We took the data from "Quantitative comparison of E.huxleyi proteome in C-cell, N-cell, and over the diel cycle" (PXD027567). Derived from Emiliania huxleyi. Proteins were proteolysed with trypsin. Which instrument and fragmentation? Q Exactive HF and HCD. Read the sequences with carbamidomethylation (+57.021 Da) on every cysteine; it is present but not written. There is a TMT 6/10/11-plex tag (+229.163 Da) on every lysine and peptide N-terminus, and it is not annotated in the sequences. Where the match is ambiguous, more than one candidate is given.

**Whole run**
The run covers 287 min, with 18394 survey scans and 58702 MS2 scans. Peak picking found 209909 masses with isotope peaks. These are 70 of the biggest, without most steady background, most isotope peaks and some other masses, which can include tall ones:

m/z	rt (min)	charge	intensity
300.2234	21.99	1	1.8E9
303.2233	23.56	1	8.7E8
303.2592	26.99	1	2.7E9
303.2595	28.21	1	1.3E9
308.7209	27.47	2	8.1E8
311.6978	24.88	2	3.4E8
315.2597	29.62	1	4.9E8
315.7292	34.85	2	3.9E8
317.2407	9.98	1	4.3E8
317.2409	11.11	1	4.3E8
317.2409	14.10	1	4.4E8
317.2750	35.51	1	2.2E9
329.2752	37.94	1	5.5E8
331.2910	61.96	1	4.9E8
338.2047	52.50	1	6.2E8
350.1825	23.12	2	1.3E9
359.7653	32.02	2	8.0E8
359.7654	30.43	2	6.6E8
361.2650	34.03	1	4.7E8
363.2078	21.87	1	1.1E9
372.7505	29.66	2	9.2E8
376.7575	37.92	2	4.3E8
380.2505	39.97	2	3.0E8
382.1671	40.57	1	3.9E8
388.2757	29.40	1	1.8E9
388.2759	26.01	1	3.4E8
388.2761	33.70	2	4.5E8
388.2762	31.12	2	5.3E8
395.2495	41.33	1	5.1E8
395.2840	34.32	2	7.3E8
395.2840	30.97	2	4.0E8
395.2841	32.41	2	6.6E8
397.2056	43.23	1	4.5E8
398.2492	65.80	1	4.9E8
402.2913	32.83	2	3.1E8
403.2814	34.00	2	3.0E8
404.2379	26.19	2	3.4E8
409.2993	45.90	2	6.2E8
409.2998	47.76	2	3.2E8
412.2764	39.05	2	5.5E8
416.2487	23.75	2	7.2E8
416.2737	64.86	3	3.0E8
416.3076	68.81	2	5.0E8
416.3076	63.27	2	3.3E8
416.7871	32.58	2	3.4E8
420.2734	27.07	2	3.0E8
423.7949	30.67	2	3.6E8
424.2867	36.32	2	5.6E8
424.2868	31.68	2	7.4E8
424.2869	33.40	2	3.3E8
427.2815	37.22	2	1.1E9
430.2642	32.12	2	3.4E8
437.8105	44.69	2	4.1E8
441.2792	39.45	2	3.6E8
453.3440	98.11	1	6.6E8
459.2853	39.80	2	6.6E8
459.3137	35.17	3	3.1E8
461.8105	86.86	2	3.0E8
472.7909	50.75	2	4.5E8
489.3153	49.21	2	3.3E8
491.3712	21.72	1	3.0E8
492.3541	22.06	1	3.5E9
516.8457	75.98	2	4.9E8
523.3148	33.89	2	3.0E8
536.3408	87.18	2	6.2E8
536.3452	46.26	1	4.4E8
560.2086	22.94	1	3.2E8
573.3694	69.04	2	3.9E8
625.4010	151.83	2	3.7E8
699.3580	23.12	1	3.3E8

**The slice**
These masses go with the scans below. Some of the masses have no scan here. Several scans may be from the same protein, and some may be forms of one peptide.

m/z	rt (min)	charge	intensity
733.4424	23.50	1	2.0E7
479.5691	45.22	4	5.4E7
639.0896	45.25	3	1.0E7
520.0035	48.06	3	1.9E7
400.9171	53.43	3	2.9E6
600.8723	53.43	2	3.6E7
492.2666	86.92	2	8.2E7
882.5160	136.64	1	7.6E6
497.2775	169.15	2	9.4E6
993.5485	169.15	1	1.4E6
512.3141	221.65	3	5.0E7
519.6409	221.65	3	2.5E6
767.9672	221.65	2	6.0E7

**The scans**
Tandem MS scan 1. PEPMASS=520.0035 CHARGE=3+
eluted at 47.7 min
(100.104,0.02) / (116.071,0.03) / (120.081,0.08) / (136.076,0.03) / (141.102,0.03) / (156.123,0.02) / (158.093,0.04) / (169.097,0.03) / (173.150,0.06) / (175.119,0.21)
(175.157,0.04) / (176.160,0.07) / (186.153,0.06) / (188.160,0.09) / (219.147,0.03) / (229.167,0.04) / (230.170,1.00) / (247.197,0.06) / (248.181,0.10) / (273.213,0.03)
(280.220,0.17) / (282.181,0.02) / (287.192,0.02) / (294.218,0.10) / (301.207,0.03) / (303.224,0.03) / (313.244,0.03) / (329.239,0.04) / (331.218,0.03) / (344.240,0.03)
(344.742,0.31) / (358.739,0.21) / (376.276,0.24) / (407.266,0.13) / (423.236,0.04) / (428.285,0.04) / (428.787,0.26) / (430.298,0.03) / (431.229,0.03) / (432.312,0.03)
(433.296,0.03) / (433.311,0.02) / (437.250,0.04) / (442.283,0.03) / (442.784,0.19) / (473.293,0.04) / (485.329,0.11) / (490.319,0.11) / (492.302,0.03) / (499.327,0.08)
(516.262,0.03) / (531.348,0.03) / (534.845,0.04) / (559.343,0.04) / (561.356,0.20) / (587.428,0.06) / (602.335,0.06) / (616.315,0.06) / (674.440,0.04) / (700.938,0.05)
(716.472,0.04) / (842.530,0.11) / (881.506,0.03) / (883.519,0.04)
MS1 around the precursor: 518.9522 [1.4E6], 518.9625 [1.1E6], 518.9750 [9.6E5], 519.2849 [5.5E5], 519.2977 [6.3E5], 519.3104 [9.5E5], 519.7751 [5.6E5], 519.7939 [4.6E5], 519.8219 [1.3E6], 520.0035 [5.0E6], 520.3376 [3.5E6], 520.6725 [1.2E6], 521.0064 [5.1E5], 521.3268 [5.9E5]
Peptide: KEPALANK (near certain)
Annotation:
intact tag: 230.170
y1: 376.276
b2++: 358.739
y3: 561.356
b4++: 442.784
b3++: 407.266
y2: 490.319
y6: 842.530
b1++: 294.218
b5++: 499.327
b1: 587.428
b2: 716.472
y2-NH3: 473.293
y4: 674.440
b6++: 534.845
internal PAL: 282.181

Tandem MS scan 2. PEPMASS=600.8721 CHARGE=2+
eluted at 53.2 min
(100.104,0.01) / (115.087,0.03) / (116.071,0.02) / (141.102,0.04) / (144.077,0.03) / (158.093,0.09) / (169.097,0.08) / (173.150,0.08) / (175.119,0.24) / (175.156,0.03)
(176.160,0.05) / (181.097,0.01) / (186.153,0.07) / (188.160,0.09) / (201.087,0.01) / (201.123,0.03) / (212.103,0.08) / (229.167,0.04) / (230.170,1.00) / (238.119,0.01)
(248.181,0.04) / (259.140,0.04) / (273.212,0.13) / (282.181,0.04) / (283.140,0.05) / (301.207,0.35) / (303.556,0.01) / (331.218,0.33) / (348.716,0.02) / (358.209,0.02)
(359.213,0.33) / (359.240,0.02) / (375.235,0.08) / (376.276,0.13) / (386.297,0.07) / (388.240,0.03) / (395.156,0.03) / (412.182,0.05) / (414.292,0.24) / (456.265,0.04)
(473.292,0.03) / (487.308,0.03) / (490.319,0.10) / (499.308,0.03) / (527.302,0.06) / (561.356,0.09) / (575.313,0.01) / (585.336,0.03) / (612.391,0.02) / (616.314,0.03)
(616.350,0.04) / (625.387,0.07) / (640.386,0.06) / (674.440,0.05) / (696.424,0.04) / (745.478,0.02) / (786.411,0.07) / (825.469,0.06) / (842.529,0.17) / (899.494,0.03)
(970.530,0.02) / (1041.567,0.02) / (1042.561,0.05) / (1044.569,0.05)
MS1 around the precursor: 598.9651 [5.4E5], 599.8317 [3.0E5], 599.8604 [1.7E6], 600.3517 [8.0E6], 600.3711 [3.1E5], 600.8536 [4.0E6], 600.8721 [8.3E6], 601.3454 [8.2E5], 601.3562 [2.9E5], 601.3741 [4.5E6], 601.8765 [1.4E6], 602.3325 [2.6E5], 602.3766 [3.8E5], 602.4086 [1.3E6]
Against scan 1, the neutral mass is about 357.26 Da lighter. Shared peaks include that scan's y1, y2, y3, y4 and y6. Moved by the same mass: that scan's b2 to 359.213 (b1 here).
Peptide: EPALANK (near certain)
Annotation:
intact tag: 230.170
b1: 359.213
a1: 331.218
y6: 842.529
y1: 376.276
y2: 490.319
y3: 561.356
b6: 825.469
b3: 527.302
b4: 640.386
y4: 674.440
b2: 456.265
internal PAL: 282.181
y2-NH3: 473.292
a3: 499.308
y5: 745.478
a4: 612.391
Looks chimeric with: ALPNAEVTR/2 at m/z 600.35, with y1 175.119, y3 375.235, b2 414.292, y5 575.313, b4 625.387, b5 696.424, y7 786.411, y8 899.494

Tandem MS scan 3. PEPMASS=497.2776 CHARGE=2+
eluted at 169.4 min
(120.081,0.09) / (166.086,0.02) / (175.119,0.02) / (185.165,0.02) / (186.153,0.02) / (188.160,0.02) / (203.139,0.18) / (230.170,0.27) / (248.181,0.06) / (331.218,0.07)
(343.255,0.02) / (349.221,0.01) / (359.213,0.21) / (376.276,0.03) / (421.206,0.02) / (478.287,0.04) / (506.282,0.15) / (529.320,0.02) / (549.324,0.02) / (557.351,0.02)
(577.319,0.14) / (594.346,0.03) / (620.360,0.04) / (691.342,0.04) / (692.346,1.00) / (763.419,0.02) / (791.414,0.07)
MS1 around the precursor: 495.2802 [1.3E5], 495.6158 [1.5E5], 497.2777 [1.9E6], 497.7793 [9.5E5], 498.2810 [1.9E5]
Peptide: EFADVLA (very likely)
Annotation:
b4: 692.346
intact tag: 230.170
b1: 359.213
y2: 203.139
b2: 506.282
b3: 577.319
Imm-F: 120.081
b5: 791.414
a1: 331.218
a2: 478.287
a5: 763.419
a3: 549.324

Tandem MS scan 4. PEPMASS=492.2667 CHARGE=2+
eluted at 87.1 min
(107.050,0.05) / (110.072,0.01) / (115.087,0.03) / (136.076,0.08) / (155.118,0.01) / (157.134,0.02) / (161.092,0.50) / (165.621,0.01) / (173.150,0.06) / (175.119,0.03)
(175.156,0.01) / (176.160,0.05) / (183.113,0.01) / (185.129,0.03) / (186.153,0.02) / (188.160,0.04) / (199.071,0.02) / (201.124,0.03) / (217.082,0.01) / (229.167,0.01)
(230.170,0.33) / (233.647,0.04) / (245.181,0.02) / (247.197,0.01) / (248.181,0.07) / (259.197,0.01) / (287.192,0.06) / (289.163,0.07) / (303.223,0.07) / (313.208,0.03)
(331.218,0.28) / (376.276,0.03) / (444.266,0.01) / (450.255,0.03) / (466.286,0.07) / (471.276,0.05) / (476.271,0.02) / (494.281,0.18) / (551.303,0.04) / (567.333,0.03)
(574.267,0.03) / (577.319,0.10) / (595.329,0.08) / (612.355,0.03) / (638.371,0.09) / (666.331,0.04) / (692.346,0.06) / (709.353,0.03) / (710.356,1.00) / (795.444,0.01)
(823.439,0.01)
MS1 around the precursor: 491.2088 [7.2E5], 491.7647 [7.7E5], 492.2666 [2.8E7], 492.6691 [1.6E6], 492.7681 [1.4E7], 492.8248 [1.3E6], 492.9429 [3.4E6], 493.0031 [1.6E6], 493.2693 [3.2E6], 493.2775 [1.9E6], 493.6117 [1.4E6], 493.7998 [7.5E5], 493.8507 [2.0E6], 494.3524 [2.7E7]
Peptide: TYTDIAA (likely)
Annotation:
b4: 710.356
y2: 161.092
intact tag: 230.170
b1: 331.218
b2: 494.281
b3-H2O: 577.319
b3: 595.329
Imm-Y: 136.076
a1: 303.223
a2: 466.286
b4-H2O: 692.346
internal IA: 185.129
a3: 567.333
b2-H2O: 476.271
internal TD-H2O: 199.071
internal IA-CO: 157.134
b5: 823.439
internal TD: 217.082
a5: 795.444

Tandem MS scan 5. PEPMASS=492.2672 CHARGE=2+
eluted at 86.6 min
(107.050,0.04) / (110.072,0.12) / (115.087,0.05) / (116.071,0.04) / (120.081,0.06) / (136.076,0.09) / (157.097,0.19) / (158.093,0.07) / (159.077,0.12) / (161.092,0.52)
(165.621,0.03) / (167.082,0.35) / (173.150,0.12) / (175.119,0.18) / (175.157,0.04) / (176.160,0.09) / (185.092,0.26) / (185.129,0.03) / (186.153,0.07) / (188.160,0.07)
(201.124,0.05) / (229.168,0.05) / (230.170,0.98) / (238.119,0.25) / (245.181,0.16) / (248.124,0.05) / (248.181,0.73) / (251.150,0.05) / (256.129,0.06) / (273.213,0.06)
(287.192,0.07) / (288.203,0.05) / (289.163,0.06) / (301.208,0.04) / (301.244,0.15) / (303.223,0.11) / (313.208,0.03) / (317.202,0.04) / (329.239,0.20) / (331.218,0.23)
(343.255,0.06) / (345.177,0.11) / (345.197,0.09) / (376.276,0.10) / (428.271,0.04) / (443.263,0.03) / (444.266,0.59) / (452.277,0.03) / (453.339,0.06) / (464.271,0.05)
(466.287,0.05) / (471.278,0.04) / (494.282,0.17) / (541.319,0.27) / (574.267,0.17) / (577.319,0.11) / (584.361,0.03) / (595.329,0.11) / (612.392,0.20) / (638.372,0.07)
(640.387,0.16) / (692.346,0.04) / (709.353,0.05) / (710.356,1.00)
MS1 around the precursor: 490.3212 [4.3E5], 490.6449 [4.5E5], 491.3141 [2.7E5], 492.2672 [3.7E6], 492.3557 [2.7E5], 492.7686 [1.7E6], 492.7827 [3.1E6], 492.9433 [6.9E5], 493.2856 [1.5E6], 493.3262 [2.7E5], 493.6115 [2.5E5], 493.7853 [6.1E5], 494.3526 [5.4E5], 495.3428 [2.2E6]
Peptide: TYTDIAA (toss-up)
Annotation:
b4: 710.356
intact tag: 230.170
y2: 161.092
b1: 331.218
b2: 494.282
b3: 595.329
a1: 303.223
b3-H2O: 577.319
Imm-Y: 136.076
a2: 466.287
b4-H2O: 692.346

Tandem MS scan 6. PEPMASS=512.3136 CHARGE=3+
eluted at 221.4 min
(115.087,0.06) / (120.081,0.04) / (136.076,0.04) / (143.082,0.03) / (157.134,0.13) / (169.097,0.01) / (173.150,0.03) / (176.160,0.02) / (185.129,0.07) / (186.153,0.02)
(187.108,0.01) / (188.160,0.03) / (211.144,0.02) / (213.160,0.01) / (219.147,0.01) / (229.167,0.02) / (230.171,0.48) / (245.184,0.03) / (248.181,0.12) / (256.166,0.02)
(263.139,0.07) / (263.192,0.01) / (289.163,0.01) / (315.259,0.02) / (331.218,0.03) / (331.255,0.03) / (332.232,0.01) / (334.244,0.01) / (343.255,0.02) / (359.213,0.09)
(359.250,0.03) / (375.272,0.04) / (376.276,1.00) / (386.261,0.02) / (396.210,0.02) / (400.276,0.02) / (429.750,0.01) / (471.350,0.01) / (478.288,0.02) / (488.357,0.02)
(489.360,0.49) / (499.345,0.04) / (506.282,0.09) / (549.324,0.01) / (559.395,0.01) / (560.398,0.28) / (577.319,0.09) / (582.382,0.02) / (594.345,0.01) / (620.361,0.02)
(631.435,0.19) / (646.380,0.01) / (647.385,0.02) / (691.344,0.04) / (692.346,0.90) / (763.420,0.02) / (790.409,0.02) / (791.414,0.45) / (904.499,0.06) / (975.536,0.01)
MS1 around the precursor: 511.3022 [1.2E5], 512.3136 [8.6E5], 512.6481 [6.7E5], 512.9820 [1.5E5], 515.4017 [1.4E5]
Compared with scan 3, the neutral mass is about 541.38 Da heavier. The peaks in common include scan 3's b1, b2, b3, b4 and b5.
Peptide: EFADVLAALK (near certain)
Annotation:
y1: 376.276
b4: 692.346
y2: 489.360
intact tag: 230.171
b5: 791.414
y3: 560.398
y4: 631.435
internal LA-CO: 157.134
b3: 577.319
b1: 359.213
b2: 506.282
internal LA: 185.129
b6: 904.499
internal AA-CO: 115.087
Imm-F: 120.081
y1-NH3: 359.250
internal AA: 143.082
a1: 331.218
y2++: 245.184
a2: 478.288
a5: 763.420
internal LAA: 256.166
b7: 975.536
y2-H2O: 471.350
a3: 549.324
internal VL: 213.160

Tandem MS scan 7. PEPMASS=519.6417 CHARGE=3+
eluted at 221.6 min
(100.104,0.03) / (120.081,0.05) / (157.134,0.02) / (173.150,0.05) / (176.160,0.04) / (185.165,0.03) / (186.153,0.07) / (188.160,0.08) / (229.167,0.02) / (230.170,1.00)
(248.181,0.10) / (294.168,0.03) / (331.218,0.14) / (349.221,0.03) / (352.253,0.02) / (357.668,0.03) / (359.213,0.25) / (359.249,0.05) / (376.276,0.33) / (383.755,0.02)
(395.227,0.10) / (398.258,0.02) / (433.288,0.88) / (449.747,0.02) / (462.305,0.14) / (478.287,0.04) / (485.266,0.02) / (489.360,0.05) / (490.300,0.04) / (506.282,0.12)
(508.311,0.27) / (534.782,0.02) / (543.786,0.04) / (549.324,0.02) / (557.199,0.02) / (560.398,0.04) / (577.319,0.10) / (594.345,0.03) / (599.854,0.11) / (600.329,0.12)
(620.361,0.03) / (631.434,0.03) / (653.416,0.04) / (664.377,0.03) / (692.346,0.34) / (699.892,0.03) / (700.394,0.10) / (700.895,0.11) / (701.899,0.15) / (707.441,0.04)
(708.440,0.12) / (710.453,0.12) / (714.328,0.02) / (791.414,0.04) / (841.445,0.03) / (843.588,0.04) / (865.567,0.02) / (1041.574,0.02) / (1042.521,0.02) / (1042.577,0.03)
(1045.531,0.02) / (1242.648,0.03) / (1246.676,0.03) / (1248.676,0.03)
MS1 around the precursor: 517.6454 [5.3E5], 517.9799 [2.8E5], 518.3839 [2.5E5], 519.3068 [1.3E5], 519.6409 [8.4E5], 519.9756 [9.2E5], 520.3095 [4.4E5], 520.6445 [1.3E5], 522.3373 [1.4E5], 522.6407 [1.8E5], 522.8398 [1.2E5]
Peptide: no peptide assigned

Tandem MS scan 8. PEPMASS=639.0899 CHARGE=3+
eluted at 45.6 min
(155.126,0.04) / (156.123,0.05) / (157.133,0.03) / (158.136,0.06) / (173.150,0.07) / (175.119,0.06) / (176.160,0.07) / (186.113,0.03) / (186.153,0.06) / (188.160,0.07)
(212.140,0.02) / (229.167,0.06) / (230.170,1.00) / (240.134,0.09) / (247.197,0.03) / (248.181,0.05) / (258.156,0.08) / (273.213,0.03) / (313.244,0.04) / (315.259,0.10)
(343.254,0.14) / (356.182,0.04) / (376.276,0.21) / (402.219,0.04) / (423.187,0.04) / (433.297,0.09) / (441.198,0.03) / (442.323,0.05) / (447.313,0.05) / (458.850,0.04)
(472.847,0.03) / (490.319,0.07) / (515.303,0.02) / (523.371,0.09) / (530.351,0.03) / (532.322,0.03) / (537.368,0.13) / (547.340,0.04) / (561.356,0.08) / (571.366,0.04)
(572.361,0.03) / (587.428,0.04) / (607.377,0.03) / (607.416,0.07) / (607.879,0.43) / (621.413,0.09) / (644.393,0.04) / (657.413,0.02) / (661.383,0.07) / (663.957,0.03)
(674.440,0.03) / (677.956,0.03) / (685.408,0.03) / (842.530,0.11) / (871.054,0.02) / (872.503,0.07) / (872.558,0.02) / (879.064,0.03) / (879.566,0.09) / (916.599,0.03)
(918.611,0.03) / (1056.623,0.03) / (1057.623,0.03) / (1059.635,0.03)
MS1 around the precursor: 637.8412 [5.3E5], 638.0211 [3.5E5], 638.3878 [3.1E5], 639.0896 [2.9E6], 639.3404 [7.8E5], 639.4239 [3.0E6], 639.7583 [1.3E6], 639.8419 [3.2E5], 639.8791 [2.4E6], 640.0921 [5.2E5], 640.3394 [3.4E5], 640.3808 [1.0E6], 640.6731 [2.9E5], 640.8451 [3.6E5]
Relative to scan 1, the neutral mass is about 357.26 Da heavier. Shared peaks include scan 1's b1, y1, y2, y3, y4 and y6. Moved by the same mass, divided by the ion's charge: scan 1's b1++ to 472.847 (b2++ here), b2++ to 537.368 (b3++ here), b4++ to 621.413 (b5++ here), b5++ to 677.956 (b6++ here).
Peptide: KKEPALANK (near certain)
Annotation:
intact tag: 230.170
y1: 376.276
b3++: 537.368
y6: 842.530
b5++: 621.413
y3: 561.356
y2: 490.319
b1: 587.428
y4: 674.440
b2++: 472.847
b6++: 677.956
y4-NH3: 657.413

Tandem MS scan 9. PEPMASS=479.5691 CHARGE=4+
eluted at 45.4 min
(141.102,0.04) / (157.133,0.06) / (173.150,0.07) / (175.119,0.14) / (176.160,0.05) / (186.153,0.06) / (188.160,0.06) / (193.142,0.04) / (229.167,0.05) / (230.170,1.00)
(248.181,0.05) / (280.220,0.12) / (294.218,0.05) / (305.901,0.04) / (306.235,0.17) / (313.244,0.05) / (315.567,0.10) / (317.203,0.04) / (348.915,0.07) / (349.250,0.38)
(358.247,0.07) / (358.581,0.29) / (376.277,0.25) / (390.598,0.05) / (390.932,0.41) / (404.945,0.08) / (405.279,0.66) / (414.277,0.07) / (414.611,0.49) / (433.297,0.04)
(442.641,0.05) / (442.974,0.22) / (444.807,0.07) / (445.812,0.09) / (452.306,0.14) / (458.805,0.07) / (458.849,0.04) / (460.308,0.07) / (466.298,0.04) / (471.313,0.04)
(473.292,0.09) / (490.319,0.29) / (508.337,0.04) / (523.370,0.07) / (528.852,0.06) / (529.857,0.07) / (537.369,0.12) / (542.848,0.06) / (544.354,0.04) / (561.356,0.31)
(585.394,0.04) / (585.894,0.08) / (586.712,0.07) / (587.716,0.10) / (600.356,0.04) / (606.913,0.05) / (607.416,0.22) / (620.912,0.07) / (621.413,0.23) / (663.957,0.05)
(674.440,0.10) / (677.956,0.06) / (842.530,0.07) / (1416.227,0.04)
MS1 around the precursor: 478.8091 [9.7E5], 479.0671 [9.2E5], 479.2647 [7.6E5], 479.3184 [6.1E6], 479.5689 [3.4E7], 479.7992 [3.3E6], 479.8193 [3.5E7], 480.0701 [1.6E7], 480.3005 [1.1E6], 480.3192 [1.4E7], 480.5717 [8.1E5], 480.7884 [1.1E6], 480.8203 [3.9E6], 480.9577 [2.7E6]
Same neutral mass as scan 8, at another charge and at about the same time. Recurring here: scan 8's b3++, b5++, b6++, y1, y2, y3, y4 and y6.
Peptide: KKEPALANK (near certain)
Annotation:
intact tag: 230.170
b5+++: 414.611
b4+++: 390.932
y3: 561.356
b3+++: 358.581
y2: 490.319
y1: 376.277
b5++: 621.413
b6+++: 452.306
b3++: 537.369
y4: 674.440
b2+++: 315.567
y2-NH3: 473.292
b4++: 585.894
y6: 842.530
b3-NH3++: 528.852
b6++: 677.956
b1++: 294.218

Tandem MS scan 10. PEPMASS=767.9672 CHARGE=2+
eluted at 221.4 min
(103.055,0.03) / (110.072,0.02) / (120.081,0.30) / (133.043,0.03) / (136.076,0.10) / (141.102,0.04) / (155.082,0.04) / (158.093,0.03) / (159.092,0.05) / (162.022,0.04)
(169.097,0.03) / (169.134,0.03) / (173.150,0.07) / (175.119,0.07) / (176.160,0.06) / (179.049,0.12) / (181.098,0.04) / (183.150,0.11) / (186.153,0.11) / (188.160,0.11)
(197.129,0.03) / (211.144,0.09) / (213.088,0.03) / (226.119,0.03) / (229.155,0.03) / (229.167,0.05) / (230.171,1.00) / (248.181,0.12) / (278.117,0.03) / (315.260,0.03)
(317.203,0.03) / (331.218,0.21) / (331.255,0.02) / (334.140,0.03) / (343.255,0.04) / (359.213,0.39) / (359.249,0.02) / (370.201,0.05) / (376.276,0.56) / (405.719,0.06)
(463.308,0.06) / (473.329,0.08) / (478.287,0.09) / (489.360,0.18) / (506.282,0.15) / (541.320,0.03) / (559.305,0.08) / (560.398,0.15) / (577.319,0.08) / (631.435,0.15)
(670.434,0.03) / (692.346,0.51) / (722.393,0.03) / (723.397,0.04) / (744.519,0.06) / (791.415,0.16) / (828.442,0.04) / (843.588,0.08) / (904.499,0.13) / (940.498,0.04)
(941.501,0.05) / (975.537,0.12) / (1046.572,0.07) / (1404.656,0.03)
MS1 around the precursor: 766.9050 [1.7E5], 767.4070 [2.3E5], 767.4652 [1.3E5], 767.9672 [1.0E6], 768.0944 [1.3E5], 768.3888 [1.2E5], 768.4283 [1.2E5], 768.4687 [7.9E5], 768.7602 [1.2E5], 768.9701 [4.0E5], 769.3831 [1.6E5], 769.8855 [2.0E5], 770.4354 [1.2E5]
The same neutral mass as scan 6, in a different charge state and at about the same time. Recurring here: that scan's b4, b5, b6, b7, y1, y2, y3 and y4.
Peptide: EFADVLAALK (near certain)
Annotation:
intact tag: 230.171
y1: 376.276
b4: 692.346
b1: 359.213
Imm-F: 120.081
a1: 331.218
y2: 489.360
b5: 791.415
y3: 560.398
b2: 506.282
y4: 631.435
b6: 904.499
b7: 975.537
a2: 478.287
b3: 577.319
b3-H2O: 559.305
y6: 843.588
b8: 1046.572
y5: 744.519
internal FAD: 334.140
y1-NH3: 359.249

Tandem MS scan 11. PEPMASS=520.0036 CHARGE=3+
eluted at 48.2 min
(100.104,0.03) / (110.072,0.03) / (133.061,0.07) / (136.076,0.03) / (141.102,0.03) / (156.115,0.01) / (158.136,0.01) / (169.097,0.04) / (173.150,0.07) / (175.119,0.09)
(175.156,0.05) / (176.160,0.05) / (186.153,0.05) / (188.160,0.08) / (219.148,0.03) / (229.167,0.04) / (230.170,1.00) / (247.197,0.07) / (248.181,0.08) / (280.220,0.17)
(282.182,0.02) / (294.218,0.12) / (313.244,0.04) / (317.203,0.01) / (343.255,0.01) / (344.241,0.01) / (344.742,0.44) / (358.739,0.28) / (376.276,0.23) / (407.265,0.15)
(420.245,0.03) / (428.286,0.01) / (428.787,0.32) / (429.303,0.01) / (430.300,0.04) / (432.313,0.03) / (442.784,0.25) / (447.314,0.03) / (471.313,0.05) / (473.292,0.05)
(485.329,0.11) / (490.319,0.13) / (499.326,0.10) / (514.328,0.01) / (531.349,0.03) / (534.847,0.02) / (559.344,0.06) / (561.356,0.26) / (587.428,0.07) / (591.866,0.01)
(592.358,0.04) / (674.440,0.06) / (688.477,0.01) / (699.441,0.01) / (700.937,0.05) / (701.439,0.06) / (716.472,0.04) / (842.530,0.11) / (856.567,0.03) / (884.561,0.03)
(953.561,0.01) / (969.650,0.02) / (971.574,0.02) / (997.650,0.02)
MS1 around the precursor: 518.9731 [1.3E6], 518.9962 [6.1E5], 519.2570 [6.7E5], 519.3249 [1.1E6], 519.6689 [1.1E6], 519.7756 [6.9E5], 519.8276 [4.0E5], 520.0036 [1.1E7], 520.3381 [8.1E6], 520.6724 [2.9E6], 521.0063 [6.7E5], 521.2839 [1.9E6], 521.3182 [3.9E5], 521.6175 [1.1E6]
The same precursor as scan 1. Shared peaks include that scan's b4++, b5++, b6++, y1, y2, y3, y4 and y6.
Peptide: KEPALANK (near certain)
Annotation:
intact tag: 230.170
b2++: 358.739
y3: 561.356
b4++: 442.784
y1: 376.276
b3++: 407.265
y2: 490.319
b1++: 294.218
y6: 842.530
b5++: 499.326
b1: 587.428
y4: 674.440
y2-NH3: 473.292
b2: 716.472
b4: 884.561
a4: 856.567
a5: 969.650
y7: 971.574
internal PAL: 282.182
b5: 997.650
b6++: 534.847
a2: 688.477
p-NH3+++: 514.328
b2-NH3: 699.441
y7-H2O: 953.561
b7++: 591.866

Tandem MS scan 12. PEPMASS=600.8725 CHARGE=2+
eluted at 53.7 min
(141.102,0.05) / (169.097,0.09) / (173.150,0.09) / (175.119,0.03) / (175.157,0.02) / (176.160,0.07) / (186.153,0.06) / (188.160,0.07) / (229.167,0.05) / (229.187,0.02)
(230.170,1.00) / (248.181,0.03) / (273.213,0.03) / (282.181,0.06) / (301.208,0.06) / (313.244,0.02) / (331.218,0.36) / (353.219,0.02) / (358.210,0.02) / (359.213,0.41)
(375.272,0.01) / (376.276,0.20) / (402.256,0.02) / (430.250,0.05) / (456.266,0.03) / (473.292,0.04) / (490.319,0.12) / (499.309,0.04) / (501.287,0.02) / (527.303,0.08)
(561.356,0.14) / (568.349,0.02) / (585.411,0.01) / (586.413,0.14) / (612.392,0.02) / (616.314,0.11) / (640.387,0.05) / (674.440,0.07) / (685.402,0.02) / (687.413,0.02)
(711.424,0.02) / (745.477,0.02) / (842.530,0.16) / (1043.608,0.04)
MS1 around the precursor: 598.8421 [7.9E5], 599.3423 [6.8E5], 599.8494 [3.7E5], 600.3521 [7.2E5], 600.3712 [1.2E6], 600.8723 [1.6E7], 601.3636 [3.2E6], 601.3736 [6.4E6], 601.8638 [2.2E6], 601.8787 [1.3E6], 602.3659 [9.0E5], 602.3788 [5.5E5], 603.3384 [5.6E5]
Same precursor as scan 2. Shared peaks include that scan's b3, b4, y1, y2, y3, y4, y5 and y6.
Peptide: EPALANK (near certain)
Annotation:
intact tag: 230.170
b1: 359.213
a1: 331.218
y1: 376.276
y6: 842.530
y3: 561.356
y2: 490.319
internal PA: 169.097
b3: 527.303
y4: 674.440
internal PAL: 282.181
b4: 640.387
internal PA-CO: 141.102
a3: 499.309
y2-NH3: 473.292
b2: 456.266
a4: 612.392
y5: 745.477
b5: 711.424
internal PALA: 353.219

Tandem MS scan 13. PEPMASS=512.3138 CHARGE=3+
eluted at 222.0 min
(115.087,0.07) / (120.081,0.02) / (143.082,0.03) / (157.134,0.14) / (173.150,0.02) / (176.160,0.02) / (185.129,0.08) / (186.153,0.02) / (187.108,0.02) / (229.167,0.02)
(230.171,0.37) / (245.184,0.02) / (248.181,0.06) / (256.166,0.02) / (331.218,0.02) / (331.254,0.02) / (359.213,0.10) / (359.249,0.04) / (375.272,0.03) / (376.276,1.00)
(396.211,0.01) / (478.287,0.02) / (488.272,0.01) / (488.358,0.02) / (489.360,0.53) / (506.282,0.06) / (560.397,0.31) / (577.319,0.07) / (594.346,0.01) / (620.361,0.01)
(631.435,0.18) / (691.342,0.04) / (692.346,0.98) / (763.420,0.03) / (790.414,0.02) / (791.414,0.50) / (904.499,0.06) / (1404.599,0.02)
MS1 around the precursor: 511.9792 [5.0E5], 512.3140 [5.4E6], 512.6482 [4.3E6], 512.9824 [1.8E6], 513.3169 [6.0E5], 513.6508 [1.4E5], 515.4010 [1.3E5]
The same neutral mass as scan 10, in a different charge state. Shared peaks include that scan's b3, b4, b5, b6, y1, y2, y3 and y4.
Peptide: EFADVLAALK (near certain)
Annotation:
y1: 376.276
b4: 692.346
y2: 489.360
b5: 791.414
intact tag: 230.171
y3: 560.397
y4: 631.435
internal LA-CO: 157.134
b1: 359.213
internal LA: 185.129
b3: 577.319
internal AA-CO: 115.087
b2: 506.282
b6: 904.499
y1-NH3: 359.249
internal AA: 143.082
a5: 763.420
y2++: 245.184
a1: 331.218
a2: 478.287
internal LAA: 256.166
Imm-F: 120.081
b2-H2O: 488.272

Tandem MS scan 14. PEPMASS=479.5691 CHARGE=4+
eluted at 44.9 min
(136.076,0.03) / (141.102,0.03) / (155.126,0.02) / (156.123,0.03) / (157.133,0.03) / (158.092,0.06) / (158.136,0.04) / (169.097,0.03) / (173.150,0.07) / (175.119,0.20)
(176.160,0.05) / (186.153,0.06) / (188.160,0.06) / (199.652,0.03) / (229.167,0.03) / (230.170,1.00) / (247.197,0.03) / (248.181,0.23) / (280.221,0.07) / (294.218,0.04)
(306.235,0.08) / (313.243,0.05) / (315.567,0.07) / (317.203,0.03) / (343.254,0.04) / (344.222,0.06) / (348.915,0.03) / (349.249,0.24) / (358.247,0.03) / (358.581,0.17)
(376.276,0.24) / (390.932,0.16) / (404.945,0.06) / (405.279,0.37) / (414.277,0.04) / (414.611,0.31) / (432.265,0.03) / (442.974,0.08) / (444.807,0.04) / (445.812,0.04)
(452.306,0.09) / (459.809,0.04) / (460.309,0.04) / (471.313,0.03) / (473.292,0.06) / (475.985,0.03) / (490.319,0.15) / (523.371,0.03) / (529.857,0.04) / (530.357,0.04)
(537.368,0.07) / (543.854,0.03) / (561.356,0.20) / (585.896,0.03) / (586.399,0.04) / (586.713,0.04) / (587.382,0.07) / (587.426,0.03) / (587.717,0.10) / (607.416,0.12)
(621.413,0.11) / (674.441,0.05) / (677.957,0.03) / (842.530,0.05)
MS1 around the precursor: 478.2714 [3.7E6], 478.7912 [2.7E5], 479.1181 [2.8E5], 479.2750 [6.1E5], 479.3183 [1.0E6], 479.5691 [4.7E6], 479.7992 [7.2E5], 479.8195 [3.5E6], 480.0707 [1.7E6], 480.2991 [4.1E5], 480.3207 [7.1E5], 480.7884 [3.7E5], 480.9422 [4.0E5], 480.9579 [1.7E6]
Same precursor as scan 9. Shared peaks include that scan's b5+++, b6++, b6+++, y1, y2, y3, y4 and y6.
Peptide: KKEPALANK (near certain)
Annotation:
intact tag: 230.170
b5+++: 414.611
y1: 376.276
y3: 561.356
b3+++: 358.581
b4+++: 390.932
y2: 490.319
b5++: 621.413
b6+++: 452.306
b2+++: 315.567
b3++: 537.368
y2-NH3: 473.292
y4: 674.441
y6: 842.530
b1++: 294.218
b4++ isotope: 586.399
b6++: 677.957
b7+++: 475.985
b4++: 585.896
b1: 587.426

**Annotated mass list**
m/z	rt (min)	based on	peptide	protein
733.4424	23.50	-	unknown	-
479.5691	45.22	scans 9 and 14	KKEPALANK	Uncharacterized protein (R1DS80)
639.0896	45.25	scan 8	KKEPALANK	Uncharacterized protein (R1DS80)
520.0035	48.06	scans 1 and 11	KEPALANK	Uncharacterized protein (R1DS80)
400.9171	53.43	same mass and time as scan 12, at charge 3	EPALANK	Uncharacterized protein (R1DS80)
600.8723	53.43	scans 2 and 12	EPALANK	Uncharacterized protein (R1DS80)
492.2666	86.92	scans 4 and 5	TYTDIAA (uncertain)	Uncharacterized protein (R1DS80), if the peptide is right
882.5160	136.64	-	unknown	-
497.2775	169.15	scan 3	EFADVLA	Uncharacterized protein (R1DS80)
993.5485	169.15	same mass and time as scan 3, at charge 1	EFADVLA	Uncharacterized protein (R1DS80)
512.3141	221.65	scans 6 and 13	EFADVLAALK	Uncharacterized protein (R1DS80)
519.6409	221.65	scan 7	unknown	-
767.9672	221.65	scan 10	EFADVLAALK	Uncharacterized protein (R1DS80)

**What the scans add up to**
- Scans 1, 2, 3, 6, 8, 9, 10, 11, 12, 13 and 14: 5 peptides of Uncharacterized protein (EMIHUDRAFT_437557, R1DS80). These scans cover residues 213-221 and 224-233 of its 240 residues. Scans 4 and 5 may belong here too.